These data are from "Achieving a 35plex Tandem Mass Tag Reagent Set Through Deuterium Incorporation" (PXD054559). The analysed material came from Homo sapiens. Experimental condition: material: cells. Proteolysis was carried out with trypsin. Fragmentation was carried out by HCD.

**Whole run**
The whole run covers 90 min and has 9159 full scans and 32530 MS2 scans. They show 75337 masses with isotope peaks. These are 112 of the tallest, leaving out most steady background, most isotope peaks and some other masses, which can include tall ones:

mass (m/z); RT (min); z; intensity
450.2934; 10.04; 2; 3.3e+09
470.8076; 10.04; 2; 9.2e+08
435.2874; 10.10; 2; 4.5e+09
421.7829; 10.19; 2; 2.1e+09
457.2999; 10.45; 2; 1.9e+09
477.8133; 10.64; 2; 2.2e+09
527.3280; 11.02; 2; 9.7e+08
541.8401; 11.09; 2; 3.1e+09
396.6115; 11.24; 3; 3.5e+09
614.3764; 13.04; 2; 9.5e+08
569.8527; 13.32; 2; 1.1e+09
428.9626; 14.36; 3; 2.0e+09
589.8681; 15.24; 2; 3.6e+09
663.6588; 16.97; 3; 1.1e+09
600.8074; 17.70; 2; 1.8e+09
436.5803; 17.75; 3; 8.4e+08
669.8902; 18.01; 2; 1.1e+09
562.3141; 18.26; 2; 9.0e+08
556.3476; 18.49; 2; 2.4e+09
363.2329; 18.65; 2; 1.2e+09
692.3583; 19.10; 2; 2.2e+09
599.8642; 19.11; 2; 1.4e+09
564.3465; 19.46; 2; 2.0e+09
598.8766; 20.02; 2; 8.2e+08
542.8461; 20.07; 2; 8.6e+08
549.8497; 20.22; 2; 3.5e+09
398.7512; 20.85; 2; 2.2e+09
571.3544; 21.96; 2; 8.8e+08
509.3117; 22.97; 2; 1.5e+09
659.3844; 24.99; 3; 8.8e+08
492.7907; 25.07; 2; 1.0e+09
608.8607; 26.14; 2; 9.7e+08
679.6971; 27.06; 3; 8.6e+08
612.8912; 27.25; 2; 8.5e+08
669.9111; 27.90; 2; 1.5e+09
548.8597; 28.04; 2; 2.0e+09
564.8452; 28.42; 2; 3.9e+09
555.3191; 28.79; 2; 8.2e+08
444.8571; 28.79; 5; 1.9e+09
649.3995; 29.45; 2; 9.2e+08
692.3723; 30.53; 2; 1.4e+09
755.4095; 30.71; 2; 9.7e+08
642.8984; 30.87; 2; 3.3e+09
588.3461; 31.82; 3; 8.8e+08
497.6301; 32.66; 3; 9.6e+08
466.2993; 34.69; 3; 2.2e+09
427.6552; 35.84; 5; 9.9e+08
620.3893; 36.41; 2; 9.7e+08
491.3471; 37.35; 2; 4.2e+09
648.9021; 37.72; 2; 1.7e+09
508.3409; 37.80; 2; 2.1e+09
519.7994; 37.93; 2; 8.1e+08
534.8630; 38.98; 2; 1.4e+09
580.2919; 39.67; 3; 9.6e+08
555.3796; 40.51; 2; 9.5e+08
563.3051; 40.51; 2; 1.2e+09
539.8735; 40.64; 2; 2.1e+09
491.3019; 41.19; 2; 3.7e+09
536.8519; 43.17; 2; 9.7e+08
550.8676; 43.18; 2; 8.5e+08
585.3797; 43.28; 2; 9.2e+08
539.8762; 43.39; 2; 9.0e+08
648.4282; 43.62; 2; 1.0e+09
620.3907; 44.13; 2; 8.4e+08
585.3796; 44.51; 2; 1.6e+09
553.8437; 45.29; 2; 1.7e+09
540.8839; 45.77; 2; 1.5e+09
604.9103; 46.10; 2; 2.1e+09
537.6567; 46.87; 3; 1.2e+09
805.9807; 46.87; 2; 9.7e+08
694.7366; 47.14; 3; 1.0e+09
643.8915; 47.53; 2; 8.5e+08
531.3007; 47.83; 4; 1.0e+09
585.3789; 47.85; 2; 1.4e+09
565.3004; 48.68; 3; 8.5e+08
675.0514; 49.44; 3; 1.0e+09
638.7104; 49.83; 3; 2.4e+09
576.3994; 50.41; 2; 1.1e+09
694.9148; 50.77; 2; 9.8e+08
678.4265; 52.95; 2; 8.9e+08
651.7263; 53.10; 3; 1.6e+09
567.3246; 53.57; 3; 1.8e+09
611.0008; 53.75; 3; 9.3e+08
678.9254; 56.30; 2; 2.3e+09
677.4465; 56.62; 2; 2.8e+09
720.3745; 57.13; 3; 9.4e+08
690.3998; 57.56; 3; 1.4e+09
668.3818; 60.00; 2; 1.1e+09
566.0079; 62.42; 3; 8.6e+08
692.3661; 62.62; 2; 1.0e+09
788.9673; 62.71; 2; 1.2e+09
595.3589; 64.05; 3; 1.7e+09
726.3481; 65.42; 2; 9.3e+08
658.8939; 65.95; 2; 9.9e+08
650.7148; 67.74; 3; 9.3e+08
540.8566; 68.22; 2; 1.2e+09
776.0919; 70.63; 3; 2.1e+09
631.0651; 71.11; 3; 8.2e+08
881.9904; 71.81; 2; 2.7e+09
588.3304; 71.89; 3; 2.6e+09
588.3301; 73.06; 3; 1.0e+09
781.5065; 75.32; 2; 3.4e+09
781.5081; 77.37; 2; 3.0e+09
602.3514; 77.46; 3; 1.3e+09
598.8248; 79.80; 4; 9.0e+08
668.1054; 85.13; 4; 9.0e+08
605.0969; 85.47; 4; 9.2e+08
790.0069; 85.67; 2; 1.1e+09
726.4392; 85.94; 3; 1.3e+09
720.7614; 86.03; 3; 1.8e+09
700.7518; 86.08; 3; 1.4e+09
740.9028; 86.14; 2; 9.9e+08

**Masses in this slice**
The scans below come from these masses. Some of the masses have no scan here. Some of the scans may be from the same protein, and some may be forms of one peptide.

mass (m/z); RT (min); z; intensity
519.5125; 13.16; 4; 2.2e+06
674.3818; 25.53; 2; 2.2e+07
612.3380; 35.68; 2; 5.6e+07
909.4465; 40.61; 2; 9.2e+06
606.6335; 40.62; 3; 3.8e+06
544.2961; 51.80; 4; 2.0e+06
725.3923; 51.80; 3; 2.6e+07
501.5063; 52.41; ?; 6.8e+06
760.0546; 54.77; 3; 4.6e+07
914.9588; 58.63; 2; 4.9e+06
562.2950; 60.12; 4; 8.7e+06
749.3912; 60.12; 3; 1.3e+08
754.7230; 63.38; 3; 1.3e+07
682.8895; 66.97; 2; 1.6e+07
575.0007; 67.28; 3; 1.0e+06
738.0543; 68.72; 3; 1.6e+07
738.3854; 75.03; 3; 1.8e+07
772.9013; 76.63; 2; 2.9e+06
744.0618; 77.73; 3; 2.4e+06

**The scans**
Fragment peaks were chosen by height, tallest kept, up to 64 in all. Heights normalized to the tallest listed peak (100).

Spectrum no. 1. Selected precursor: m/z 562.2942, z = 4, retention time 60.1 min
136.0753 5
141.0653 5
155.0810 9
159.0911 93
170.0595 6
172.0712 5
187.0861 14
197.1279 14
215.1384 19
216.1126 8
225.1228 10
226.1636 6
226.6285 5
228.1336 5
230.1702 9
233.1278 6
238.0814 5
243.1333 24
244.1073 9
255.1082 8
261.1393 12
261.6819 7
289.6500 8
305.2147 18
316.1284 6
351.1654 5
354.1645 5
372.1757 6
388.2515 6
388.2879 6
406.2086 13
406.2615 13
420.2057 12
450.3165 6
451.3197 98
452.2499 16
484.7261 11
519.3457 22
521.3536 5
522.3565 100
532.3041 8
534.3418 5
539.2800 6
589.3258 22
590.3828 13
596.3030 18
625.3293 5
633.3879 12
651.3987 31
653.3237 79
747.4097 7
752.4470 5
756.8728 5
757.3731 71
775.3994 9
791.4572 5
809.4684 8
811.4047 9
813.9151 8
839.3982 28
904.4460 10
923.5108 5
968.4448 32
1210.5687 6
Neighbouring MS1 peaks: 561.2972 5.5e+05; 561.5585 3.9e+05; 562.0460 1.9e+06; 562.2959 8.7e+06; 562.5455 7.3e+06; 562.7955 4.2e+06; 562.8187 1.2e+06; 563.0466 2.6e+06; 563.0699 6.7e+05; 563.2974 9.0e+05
First choice: [TMTpro]-M[Oxidation]SGGWELELNGTEAK[TMTpro], confident
Protein: Complement component 1 Q subcomponent-binding protein, mitochondrial (C1QBP, Q07021)
Assigned peaks: 159.0911 is imm. W, 172.0712 is int NG, 215.1384 is int EL-CO, 216.1126 is int GW-CO, 225.1228 is int EL-H2O, 226.1636 is y1(2+), 228.1336 is int LN, 243.1333 is int EL, 244.1073 is int GW, 261.6819 is y2(2+), 305.2147 is intact tag, 316.1284 is int WE, 354.1645 is int ELE-H2O, 372.1757 is int ELE, 451.3197 is y1, 452.2499 is b1, 522.3565 is y2, 532.3041 is b3-CH4SO, 539.2800 is b2, 589.3258 is b4-CH4SO, 596.3030 is b3, 625.3293 is a4, 633.3879 is y3-H2O, 651.3987 is y3, 653.3237 is b4, 752.4470 is y4, 775.3994 is b5-CH4SO, 791.4572 is y5-H2O, 809.4684 is y5, 811.4047 is a5, 839.3982 is b5, 904.4460 is b6-CH4SO, 923.5108 is y6, 968.4448 is b6, 1210.5687 is b8

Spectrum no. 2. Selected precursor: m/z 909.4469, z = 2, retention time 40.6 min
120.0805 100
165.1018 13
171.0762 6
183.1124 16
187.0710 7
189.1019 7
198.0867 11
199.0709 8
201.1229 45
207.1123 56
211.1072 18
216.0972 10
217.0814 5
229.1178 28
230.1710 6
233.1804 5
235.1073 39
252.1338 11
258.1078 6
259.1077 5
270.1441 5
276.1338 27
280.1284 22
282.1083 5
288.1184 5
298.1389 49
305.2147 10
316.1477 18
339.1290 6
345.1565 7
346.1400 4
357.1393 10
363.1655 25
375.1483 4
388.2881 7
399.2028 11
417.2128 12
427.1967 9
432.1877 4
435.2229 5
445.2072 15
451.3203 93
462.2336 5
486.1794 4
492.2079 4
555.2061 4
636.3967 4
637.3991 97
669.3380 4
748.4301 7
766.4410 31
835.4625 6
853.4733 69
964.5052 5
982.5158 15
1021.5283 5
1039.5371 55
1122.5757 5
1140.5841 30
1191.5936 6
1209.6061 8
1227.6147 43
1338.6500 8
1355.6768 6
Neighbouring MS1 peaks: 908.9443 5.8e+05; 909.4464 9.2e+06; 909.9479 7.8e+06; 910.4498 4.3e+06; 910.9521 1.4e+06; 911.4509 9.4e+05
First choice: EVSFQSTGESEWK[TMTpro], confident
Protein: Complement component 1 Q subcomponent-binding protein, mitochondrial (C1QBP, Q07021)
Assigned peaks: 120.0805 is imm. F, 187.0710 is int GE, 198.0867 is int QS-H2O, 199.0709 is int ES-H2O, 201.1229 is a2, 207.1123 is int SF-CO, 211.1072 is b2-H2O, 216.0972 is int QS, 217.0814 is int ES, 229.1178 is b2, 235.1073 is int SF, 276.1338 is int FQ, 288.1184 is int TGE, 298.1389 is b3-H2O, 305.2147 is intact tag, 316.1477 is b3, 345.1565 is int SFQ-H2O, 363.1655 is int SFQ, 375.1483 is int STGE, 445.2072 is b4-H2O, 451.3203 is y1, 462.2336 is int VSFQ, 637.3991 is y2, 669.3380 is y9-H2O(2+), 748.4301 is y3-H2O, 766.4410 is y3, 835.4625 is y4-H2O, 853.4733 is y4, 964.5052 is y5-H2O, 982.5158 is y5, 1021.5283 is y6-H2O, 1039.5371 is y6, 1122.5757 is y7-H2O, 1140.5841 is y7, 1209.6061 is y8-H2O, 1227.6147 is y8, 1338.6500 is y9-NH3, 1355.6768 is y9

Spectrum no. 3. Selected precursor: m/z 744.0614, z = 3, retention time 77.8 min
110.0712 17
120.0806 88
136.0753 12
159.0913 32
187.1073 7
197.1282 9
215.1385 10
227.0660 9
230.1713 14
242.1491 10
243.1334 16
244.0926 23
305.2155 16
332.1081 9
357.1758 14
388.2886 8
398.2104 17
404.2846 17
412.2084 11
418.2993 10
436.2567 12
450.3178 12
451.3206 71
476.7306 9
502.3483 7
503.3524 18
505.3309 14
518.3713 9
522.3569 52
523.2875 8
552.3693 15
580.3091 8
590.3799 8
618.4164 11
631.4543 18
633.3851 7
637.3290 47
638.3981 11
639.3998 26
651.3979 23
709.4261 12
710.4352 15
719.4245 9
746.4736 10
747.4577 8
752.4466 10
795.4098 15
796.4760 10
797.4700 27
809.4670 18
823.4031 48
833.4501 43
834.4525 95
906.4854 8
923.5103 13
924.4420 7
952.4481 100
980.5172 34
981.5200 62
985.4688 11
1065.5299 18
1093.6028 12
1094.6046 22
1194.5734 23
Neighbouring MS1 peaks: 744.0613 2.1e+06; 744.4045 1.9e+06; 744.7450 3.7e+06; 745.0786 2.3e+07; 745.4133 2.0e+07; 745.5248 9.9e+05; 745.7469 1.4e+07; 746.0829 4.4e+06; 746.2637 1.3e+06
Compared with scan 1, the neutral mass is about 15.99 Da lighter. The peaks in common include that scan's y1, y2, y3, y4, y5 and y6. Moved by the same mass: scan 1's b1 to 436.2567, b2 to 523.2875, b3 to 580.3091, b4 to 637.3290, b5 to 823.4031.
First choice: [TMTpro]-MSGGWELELNGTEAK[TMTpro], confident
Protein: Complement component 1 Q subcomponent-binding protein, mitochondrial (C1QBP, Q07021)
Assigned peaks: 159.0913 is imm. W, 305.2155 is intact tag, 357.1758 is int ELN, 436.2567 is b1, 451.3206 is y1, 505.3309 is y2-NH3, 522.3569 is y2, 523.2875 is b2, 580.3091 is b3, 633.3851 is y3-H2O, 637.3290 is b4, 651.3979 is y3, 752.4466 is y4, 795.4098 is a5, 809.4670 is y5, 823.4031 is b5, 906.4854 is y6-NH3, 923.5103 is y6, 952.4481 is b6, 1065.5299 is b7, 1194.5734 is b8

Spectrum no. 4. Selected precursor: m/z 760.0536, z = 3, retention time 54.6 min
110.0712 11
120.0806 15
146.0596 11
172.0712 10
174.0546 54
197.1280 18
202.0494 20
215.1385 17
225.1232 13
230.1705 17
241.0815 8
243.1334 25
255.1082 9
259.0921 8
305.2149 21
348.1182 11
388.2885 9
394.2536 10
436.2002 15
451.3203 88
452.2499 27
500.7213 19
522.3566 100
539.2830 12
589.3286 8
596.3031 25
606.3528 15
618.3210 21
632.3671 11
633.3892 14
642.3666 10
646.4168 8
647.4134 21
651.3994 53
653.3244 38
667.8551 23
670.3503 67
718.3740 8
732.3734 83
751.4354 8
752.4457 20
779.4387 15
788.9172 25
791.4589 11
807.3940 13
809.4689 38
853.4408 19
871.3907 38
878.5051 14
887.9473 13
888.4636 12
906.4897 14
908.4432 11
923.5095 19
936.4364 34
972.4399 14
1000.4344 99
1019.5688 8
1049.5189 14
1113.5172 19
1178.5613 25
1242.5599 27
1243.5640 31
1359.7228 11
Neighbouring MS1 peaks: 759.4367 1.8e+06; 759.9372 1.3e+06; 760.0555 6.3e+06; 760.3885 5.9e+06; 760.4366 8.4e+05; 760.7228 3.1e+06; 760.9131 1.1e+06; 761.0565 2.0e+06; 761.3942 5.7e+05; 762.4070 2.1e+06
Relative to scan 1, the neutral mass is about 31.99 Da heavier. Shared peaks include scan 1's b3, b4, y1, y2, y3, y4, y5 and y6. Shifted by that mass: scan 1's b5 to 871.3907, b6 to 1000.4344, b8 to 1242.5599.
First choice: [TMTpro]-M[Oxidation]SGGW[Dioxidation]ELELNGTEAK[TMTpro], probable
Protein: Complement component 1 Q subcomponent-binding protein, mitochondrial (C1QBP, Q07021)
Assigned peaks: 172.0712 is int NG, 215.1385 is int EL-CO, 225.1232 is int EL-H2O, 243.1334 is int EL, 305.2149 is intact tag, 348.1182 is int W[Dioxidation]E, 451.3203 is y1, 452.2499 is b1, 522.3566 is y2, 539.2830 is b2, 589.3286 is b4-CH4SO, 596.3031 is b3, 633.3892 is y3-H2O, 651.3994 is y3, 653.3244 is b4, 752.4457 is y4, 791.4589 is y5-H2O, 807.3940 is b5-CH4SO, 809.4689 is y5, 871.3907 is b5, 906.4897 is y6-NH3, 923.5095 is y6, 936.4364 is b6-CH4SO, 972.4399 is a6, 1000.4344 is b6, 1019.5688 is y7-NH3, 1049.5189 is b7-CH4SO, 1113.5172 is b7, 1178.5613 is b8-CH4SO, 1242.5599 is b8, 1243.5640 is b8 iso1

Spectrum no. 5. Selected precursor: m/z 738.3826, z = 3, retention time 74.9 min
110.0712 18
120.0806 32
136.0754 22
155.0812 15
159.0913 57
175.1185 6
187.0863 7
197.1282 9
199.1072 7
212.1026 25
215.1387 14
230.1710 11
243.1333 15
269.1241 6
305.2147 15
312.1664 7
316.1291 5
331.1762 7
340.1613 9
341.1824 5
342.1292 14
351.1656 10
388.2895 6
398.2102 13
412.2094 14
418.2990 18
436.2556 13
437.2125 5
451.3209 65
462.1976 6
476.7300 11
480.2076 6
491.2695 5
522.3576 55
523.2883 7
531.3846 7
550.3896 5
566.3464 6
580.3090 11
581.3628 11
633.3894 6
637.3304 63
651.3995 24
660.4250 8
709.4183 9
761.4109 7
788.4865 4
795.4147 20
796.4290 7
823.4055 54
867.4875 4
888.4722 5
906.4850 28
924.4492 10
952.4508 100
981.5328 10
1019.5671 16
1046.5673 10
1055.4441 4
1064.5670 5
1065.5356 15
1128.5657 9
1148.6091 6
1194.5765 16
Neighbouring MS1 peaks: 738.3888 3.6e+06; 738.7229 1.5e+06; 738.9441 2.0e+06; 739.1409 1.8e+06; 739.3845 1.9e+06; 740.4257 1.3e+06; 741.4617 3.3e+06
Relative to scan 3, this peptide measures about 17.04 Da lighter. Shared peaks include scan 3's b4, b5, b6, b7, b8, y1, y2 and y3. Moved by the same mass: that scan's y6 to 906.4850.
First choice: [TMTpro]-MSGGWELELN[Ammonia-loss]GTEAK[TMTpro], likely
Protein: Complement component 1 Q subcomponent-binding protein, mitochondrial (C1QBP, Q07021), if the peptide is right
Assigned peaks: 159.0913 is imm. W, 215.1387 is int EL-CO, 243.1333 is int EL, 305.2147 is intact tag, 316.1291 is int WE, 436.2556 is b1, 451.3209 is y1, 522.3576 is y2, 523.2883 is b2, 580.3090 is b3, 633.3894 is y3-H2O, 637.3304 is b4, 651.3995 is y3, 795.4147 is a5, 823.4055 is b5, 888.4722 is y6-H2O, 906.4850 is y6, 952.4508 is b6, 1019.5671 is y7, 1065.5356 is b7, 1148.6091 is y8, 1194.5765 is b8

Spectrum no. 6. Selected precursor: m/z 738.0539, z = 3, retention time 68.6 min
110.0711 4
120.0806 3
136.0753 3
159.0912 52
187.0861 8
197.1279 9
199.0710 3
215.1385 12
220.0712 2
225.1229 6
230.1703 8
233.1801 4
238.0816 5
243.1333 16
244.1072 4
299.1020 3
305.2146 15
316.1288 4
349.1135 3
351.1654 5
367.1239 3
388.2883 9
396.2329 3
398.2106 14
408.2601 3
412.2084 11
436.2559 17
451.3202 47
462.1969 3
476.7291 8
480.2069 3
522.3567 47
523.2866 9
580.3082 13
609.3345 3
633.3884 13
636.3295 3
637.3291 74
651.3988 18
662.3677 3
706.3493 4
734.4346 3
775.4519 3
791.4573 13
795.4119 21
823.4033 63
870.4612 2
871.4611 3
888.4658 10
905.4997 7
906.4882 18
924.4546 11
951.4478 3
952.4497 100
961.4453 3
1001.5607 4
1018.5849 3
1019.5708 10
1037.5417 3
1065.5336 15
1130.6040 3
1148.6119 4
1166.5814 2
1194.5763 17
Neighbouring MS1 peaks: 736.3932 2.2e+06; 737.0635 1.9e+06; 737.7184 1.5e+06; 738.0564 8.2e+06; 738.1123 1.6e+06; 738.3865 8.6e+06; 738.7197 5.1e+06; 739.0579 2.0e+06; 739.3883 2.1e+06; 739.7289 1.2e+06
Against scan 3, this peptide measures about 18.02 Da lighter. Shared peaks include that scan's b4, b5, b6, b7, b8, y1, y2 and y3. Moved by the same mass: scan 3's y4 to 734.4346, y5 to 791.4573, y6 to 905.4997.
First choice: [TMTpro]-MSGGWELELNGT[Dehydrated]EAK[TMTpro], probable
Protein: Complement component 1 Q subcomponent-binding protein, mitochondrial (C1QBP, Q07021)
Assigned peaks: 159.0912 is imm. W, 215.1385 is int EL-CO, 225.1229 is int EL-H2O, 243.1333 is int EL, 244.1072 is int GW, 305.2146 is intact tag, 316.1288 is int WE, 396.2329 is y5(2+), 408.2601 is a1, 436.2559 is b1, 451.3202 is y1, 522.3567 is y2, 523.2866 is b2, 580.3082 is b3, 609.3345 is a4, 633.3884 is y3-H2O, 637.3291 is b4, 651.3988 is y3, 734.4346 is y4, 791.4573 is y5, 795.4119 is a5, 823.4033 is b5, 888.4658 is y6-NH3, 905.4997 is y6, 924.4546 is a6, 952.4497 is b6, 1001.5607 is y7-NH3, 1018.5849 is y7, 1037.5417 is a7, 1065.5336 is b7, 1130.6040 is y8-NH3, 1166.5814 is a8, 1194.5763 is b8

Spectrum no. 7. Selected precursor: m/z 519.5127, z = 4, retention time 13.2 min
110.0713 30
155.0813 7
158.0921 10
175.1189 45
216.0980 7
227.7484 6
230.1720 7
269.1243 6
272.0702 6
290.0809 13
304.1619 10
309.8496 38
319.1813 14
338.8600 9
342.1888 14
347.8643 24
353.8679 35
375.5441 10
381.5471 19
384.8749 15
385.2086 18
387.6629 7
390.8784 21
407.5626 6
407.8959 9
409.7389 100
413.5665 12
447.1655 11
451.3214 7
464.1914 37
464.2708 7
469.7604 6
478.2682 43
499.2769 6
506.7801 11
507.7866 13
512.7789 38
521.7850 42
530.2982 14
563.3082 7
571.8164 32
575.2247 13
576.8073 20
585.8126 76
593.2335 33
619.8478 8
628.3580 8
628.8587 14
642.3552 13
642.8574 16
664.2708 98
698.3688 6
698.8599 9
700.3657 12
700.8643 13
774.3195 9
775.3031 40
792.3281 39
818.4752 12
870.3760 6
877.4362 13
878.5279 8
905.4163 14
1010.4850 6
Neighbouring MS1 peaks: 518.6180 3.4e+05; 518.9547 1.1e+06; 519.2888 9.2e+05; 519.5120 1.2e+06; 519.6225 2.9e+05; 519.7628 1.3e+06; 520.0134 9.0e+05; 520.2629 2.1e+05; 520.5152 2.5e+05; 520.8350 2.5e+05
First choice: [TMTpro]-LREDHSQLQAEC[Carbamidomethyl]ER, confident
Protein: Mitotic spindle assembly checkpoint protein MAD1 (MAD1L1, Q9Y6D9)
Assigned peaks: 110.0713 is imm. H, 158.0921 is y1-NH3, 175.1189 is y1, 216.0980 is int SQ, 272.0702 is int EC[Carbamidomethyl]-H2O, 290.0809 is int EC[Carbamidomethyl], 304.1619 is y2, 319.1813 is b5(3+), 387.6629 is y6-H2O(2+), 390.8784 is b7(3+), 409.7389 is b4(2+), 447.1655 is y3-NH3, 464.1914 is y3, 478.2682 is b5(2+), 512.7789 is b6-H2O(2+), 521.7850 is b6(2+), 575.2247 is y4-H2O, 576.8073 is b7-H2O(2+), 585.8126 is b7(2+), 593.2335 is y4, 642.3552 is b8(2+), 642.8574 is b8(2+) iso1, 664.2708 is y5, 774.3195 is y6-H2O, 775.3031 is y6-NH3, 792.3281 is y6, 818.4752 is b4, 877.4362 is b12-H2O(2+), 905.4163 is y7

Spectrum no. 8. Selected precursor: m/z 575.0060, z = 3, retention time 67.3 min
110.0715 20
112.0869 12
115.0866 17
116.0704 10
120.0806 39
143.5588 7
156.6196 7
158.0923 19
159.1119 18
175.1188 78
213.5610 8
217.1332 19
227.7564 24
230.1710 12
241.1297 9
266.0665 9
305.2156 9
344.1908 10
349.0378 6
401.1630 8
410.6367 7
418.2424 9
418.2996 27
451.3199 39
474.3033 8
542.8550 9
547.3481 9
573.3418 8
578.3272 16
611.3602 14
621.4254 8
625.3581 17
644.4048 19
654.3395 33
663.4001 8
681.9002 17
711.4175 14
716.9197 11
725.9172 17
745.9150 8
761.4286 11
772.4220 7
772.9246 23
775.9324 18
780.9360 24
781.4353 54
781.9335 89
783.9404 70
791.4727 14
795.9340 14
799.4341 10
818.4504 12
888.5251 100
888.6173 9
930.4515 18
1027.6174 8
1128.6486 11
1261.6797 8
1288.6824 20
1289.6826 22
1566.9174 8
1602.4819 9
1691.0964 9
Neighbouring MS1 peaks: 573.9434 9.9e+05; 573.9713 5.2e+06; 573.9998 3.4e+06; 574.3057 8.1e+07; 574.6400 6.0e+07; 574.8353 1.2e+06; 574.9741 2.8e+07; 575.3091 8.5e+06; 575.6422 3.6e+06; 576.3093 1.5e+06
First choice: [TMTpro]-LC[Carbamidomethyl]TRPFGLLSVR, confident
Protein: Complement component 1 Q subcomponent-binding protein, mitochondrial (C1QBP, Q07021)
Assigned peaks: 112.0869 is imm. R-NH3, 120.0806 is imm. F, 158.0923 is y1-NH3, 175.1188 is y1, 305.2156 is intact tag, 344.1908 is y3-NH3, 418.2424 is b4(2+), 418.2996 is b1, 474.3033 is y4, 573.3418 is y10(2+), 578.3272 is b2, 625.3581 is b8(2+), 644.4048 is y6, 681.9002 is b9(2+), 791.4727 is y7, 818.4504 is b4-NH3, 888.5251 is y8, 1027.6174 is y9-NH3, 1128.6486 is y10-NH3, 1288.6824 is y11-NH3, 1289.6826 is y11-NH3 iso1

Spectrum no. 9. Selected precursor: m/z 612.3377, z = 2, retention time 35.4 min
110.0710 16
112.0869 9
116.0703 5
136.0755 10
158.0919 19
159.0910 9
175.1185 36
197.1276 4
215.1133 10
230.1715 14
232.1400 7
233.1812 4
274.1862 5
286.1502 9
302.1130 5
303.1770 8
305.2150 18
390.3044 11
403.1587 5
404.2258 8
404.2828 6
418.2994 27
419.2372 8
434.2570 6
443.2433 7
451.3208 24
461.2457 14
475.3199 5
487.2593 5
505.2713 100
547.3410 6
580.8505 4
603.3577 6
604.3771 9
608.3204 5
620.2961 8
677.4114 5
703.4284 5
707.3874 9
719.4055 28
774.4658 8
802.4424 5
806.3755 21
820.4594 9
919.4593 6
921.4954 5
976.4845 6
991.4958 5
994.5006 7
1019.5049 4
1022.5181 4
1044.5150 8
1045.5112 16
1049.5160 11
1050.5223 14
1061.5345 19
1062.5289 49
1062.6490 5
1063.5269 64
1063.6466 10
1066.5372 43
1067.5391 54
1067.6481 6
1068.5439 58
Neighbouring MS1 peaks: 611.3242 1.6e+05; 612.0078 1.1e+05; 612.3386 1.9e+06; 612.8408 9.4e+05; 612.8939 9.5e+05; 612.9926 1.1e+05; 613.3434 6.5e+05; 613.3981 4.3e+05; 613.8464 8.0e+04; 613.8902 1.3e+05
First choice: [TMTpro]-IWDTTAGR, confident
Protein: Notchless protein homolog 1 (NLE1, Q9NVX2)
Assigned peaks: 112.0869 is imm. R-NH3, 158.0919 is y1-NH3, 159.0910 is imm. W, 175.1185 is y1, 215.1133 is y2-NH3, 232.1400 is y2, 286.1502 is y3-NH3, 303.1770 is y3, 305.2150 is intact tag, 390.3044 is a1, 403.1587 is int WDT, 404.2258 is y4, 418.2994 is b1, 487.2593 is y5-H2O, 505.2713 is y5, 604.3771 is b2, 620.2961 is y6, 719.4055 is b3, 802.4424 is b4-H2O, 806.3755 is y7, 820.4594 is b4, 921.4954 is b5

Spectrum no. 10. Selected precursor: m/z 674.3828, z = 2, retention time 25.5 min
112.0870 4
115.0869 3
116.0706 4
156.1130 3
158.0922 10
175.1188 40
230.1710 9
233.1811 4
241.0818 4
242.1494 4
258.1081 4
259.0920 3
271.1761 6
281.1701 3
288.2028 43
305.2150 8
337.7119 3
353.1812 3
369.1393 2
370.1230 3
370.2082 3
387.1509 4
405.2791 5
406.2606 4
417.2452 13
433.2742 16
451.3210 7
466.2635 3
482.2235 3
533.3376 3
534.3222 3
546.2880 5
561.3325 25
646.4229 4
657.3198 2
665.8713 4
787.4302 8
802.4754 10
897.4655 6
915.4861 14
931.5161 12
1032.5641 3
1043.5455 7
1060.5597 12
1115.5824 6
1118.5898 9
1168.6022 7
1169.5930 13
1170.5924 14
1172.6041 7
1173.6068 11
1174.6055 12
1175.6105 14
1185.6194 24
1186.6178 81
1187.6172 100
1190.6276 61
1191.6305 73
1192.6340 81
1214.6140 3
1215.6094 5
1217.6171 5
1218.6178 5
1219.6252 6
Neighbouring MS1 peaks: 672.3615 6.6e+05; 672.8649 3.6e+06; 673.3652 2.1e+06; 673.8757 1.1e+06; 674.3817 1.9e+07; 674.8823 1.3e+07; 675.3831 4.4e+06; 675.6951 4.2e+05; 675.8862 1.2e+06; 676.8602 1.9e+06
First choice: [TMTpro]-QQLQEELR, confident
Protein: Mitotic spindle assembly checkpoint protein MAD1 (MAD1L1, Q9Y6D9) (or a close relative)
Assigned peaks: 112.0870 is imm. R-NH3, 158.0922 is y1-NH3, 175.1188 is y1, 271.1761 is y2-NH3, 288.2028 is y2, 305.2150 is intact tag, 369.1393 is int QEE-H2O, 370.2082 is int QLQ, 387.1509 is int QEE, 405.2791 is a1, 417.2452 is y3, 433.2742 is b1, 533.3376 is a2, 546.2880 is y4, 561.3325 is b2, 646.4229 is a3, 657.3198 is y5-NH3, 665.8713 is precursor-NH3(2+), 787.4302 is y6, 802.4754 is b4, 915.4861 is y7, 931.5161 is b5, 1032.5641 is a6, 1060.5597 is b6

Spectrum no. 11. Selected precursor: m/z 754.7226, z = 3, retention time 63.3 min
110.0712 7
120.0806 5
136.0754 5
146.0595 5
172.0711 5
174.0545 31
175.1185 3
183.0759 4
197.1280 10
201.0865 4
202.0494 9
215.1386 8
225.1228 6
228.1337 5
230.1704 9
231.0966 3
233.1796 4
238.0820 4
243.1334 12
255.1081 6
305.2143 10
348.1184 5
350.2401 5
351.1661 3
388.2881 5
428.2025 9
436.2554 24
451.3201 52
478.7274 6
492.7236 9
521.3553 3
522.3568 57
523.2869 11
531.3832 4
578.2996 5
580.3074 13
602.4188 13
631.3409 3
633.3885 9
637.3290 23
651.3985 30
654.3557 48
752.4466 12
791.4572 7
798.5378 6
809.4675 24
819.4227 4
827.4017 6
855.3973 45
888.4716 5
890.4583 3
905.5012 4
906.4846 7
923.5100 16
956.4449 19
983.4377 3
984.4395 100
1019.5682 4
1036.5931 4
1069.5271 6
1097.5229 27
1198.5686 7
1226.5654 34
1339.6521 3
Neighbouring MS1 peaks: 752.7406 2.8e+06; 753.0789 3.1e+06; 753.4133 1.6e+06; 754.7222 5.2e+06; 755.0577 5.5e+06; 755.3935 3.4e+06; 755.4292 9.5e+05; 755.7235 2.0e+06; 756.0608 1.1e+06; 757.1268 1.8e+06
Relative to scan 4, the neutral mass is about 15.99 Da lighter. The peaks in common include that scan's y1, y2, y3, y4, y5 and y6. Moved by the same mass: scan 4's b1 to 436.2554, b2 to 523.2869, b3 to 580.3074, b4 to 637.3290, b5 to 855.3973.
First choice: [TMTpro]-MSGGW[Dioxidation]ELELNGTEAK[TMTpro], probable
Protein: Complement component 1 Q subcomponent-binding protein, mitochondrial (C1QBP, Q07021)
Assigned peaks: 172.0711 is int NG, 183.0759 is int EA-H2O, 201.0865 is int EA, 215.1386 is int EL-CO, 225.1228 is int EL-H2O, 228.1337 is int LN, 231.0966 is int TE, 243.1334 is int EL, 305.2143 is intact tag, 348.1184 is int W[Dioxidation]E, 436.2554 is b1, 451.3201 is y1, 522.3568 is y2, 523.2869 is b2, 580.3074 is b3, 633.3885 is y3-H2O, 637.3290 is b4, 651.3985 is y3, 752.4466 is y4, 791.4572 is y5-H2O, 809.4675 is y5, 827.4017 is a5, 855.3973 is b5, 905.5012 is y6-H2O, 906.4846 is y6-NH3, 923.5100 is y6, 956.4449 is a6, 984.4395 is b6, 1019.5682 is y7-NH3, 1036.5931 is y7, 1069.5271 is a7, 1097.5229 is b7, 1198.5686 is a8, 1226.5654 is b8, 1339.6521 is b9

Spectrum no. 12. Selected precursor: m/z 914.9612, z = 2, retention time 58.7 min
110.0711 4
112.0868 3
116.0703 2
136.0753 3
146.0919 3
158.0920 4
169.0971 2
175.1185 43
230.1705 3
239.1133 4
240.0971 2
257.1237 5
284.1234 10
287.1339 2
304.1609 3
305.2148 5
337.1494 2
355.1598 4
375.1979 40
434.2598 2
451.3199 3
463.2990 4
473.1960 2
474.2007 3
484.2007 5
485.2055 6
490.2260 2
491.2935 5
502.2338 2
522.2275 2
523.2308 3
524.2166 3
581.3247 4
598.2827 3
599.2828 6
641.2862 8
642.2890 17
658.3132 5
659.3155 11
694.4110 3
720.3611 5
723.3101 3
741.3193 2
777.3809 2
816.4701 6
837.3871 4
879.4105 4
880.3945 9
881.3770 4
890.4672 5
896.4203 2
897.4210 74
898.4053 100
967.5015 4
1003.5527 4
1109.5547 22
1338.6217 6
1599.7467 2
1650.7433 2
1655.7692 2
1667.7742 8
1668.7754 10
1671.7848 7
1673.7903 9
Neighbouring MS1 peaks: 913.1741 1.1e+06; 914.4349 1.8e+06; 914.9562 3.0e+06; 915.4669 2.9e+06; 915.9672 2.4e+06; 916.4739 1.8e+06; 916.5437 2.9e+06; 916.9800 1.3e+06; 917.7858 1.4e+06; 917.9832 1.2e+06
First choice: [TMTpro]-WGGDGLLYSASQDR, probable
Protein: Notchless protein homolog 1 (NLE1, Q9NVX2)
Assigned peaks: 112.0868 is imm. R-NH3, 136.0753 is imm. Y, 158.0920 is y1-NH3, 175.1185 is y1, 305.2148 is intact tag, 463.2990 is a1, 491.2935 is b1, 720.3611 is b4, 777.3809 is b5, 890.4672 is b6, 1003.5527 is b7, 1109.5547 is y10, 1338.6217 is y13

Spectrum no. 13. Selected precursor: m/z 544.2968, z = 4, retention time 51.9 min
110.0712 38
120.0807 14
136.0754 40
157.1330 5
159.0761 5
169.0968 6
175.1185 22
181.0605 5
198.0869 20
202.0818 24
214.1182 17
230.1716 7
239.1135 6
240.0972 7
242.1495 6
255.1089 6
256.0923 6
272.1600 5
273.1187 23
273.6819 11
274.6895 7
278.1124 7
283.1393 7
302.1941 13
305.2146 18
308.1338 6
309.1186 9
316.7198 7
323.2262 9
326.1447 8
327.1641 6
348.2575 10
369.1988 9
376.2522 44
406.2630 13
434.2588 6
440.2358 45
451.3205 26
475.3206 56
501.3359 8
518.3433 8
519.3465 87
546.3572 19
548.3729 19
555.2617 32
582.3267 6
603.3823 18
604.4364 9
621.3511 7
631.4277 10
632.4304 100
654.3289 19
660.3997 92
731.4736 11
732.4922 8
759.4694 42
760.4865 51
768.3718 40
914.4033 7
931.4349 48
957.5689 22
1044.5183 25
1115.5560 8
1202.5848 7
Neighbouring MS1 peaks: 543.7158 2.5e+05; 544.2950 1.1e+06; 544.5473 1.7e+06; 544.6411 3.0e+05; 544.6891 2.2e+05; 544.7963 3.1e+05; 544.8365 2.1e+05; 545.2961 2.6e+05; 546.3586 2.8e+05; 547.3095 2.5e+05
First choice: [TMTpro]-AVAGGVVNSALYNVDAGHR, confident
Protein: Prohibitin 1 (PHB1, P35232)
Assigned peaks: 110.0712 is imm. H, 136.0754 is imm. Y, 159.0761 is int SA, 175.1185 is y1, 202.0818 is int NS, 214.1182 is int VN, 255.1089 is int NSA-H2O, 272.1600 is int SAL, 273.1187 is int NSA, 278.1124 is int YN, 305.2146 is intact tag, 348.2575 is a1, 369.1988 is y3, 376.2522 is b1, 440.2358 is y4, 475.3206 is b2, 546.3572 is b3, 555.2617 is y5, 603.3823 is b4, 654.3289 is y6, 660.3997 is b5, 731.4736 is a6, 759.4694 is b6, 768.3718 is y7, 914.4033 is y8-NH3, 931.4349 is y8, 1044.5183 is y9, 1115.5560 is y10, 1202.5848 is y11

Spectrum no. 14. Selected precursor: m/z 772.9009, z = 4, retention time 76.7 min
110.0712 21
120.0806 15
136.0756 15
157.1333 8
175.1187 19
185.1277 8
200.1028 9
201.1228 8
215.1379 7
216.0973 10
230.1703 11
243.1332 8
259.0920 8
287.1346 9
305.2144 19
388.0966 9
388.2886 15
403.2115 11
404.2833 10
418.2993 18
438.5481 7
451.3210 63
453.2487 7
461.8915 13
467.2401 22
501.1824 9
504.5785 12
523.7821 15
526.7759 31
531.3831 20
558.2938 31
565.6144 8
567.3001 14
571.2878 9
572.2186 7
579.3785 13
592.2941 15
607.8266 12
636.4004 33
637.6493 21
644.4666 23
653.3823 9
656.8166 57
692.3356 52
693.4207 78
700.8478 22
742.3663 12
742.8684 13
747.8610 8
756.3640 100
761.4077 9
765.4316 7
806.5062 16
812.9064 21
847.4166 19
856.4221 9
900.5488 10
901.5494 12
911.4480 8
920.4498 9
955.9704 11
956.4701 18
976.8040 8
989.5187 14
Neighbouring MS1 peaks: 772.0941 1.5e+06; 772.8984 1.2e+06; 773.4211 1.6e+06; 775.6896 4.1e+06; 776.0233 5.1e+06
First choice: [TMTpro]-VHSHSAEMEAQLSQALEELGGQK[TMTpro] picked at isotope +1, likely; else [TMTpro]-VHSHSAEMEAQLSQ[Deamidated]ALEELGGQK[TMTpro], unlikely
Either deamidation, or the instrument picked a heavier isotope.
Protein: Mitotic spindle assembly checkpoint protein MAD1 (MAD1L1, Q9Y6D9)
Assigned peaks, assuming the first: 110.0712 is imm. H, 157.1333 is int AL-CO, 185.1277 is int AL, 200.1028 is int AQ, 201.1228 is int LS, 215.1379 is int LE-CO, 216.0973 is int SQ, 243.1332 is int LE, 259.0920 is int EE, 287.1346 is int SQA, 305.2144 is intact tag, 404.2833 is b1, 451.3210 is y1, 453.2487 is b6-H2O(2+), 461.8915 is b10(3+), 504.5785 is b11(3+), 526.7759 is b7(2+), 571.2878 is b13(3+), 579.3785 is y2, 592.2941 is b8(2+), 636.4004 is y3, 637.6493 is b15(3+), 656.8166 is b9(2+), 692.3356 is b10(2+), 693.4207 is y4, 756.3640 is b11(2+), 765.4316 is b4, 806.5062 is y5, 812.9064 is b12(2+), 847.4166 is b13-H2O(2+), 856.4221 is b13(2+), 911.4480 is b14-H2O(2+), 920.4498 is b14(2+), 955.9704 is b15(2+), 956.4701 is b15(2+) iso1

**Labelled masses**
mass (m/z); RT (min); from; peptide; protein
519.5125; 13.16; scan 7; [TMTpro]-LREDHSQLQAEC[Carbamidomethyl]ER; MAD1L1
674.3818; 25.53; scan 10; [TMTpro]-QQLQEELR; MAD1L1 (or a close relative)
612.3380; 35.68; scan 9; [TMTpro]-IWDTTAGR; NLE1
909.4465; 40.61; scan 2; EVSFQSTGESEWK[TMTpro]; C1QBP
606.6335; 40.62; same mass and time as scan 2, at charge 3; EVSFQSTGESEWK[TMTpro]; C1QBP
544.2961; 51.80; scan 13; [TMTpro]-AVAGGVVNSALYNVDAGHR; PHB1
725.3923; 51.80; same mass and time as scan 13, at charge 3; [TMTpro]-AVAGGVVNSALYNVDAGHR; PHB1
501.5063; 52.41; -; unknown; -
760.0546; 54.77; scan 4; [TMTpro]-M[Oxidation]SGGW[Dioxidation]ELELNGTEAK[TMTpro]; C1QBP
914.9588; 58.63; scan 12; [TMTpro]-WGGDGLLYSASQDR; NLE1
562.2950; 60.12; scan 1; [TMTpro]-M[Oxidation]SGGWELELNGTEAK[TMTpro]; C1QBP
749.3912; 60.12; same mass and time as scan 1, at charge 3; [TMTpro]-M[Oxidation]SGGWELELNGTEAK[TMTpro]; C1QBP
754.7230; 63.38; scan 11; [TMTpro]-MSGGW[Dioxidation]ELELNGTEAK[TMTpro]; C1QBP
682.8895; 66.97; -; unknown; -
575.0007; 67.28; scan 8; [TMTpro]-LC[Carbamidomethyl]TRPFGLLSVR; C1QBP
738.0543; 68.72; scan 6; [TMTpro]-MSGGWELELNGT[Dehydrated]EAK[TMTpro]; C1QBP
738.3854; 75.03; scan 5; [TMTpro]-MSGGWELELN[Ammonia-loss]GTEAK[TMTpro] (uncertain); C1QBP, if the peptide is right
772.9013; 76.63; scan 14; [TMTpro]-VHSHSAEMEAQLSQALEELGGQK[TMTpro] picked at isotope +1 (uncertain); MAD1L1
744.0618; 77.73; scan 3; [TMTpro]-MSGGWELELNGTEAK[TMTpro]; C1QBP

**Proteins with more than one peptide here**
- Scans 1, 2, 3, 4, 6, 8 and 11: 3 peptides of Complement component 1 Q subcomponent-binding protein, mitochondrial (C1QBP, Q07021). These scans cover residues 38-49, 105-119 and 208-220 of its 282 residues. Scan 5 may belong here too.
- Scans 7, 10 and 14: 3 peptides of Mitotic spindle assembly checkpoint protein MAD1 (MAD1L1, Q9Y6D9). These scans cover residues 367-374, 445-467 and 557-570 of its 718 residues. 1 of the peptides could also come from a close relative.
- Scans 9 and 12: 2 peptides of Notchless protein homolog 1 (NLE1, Q9NVX2). These scans cover residues 230-237 and 254-267 of its 485 residues.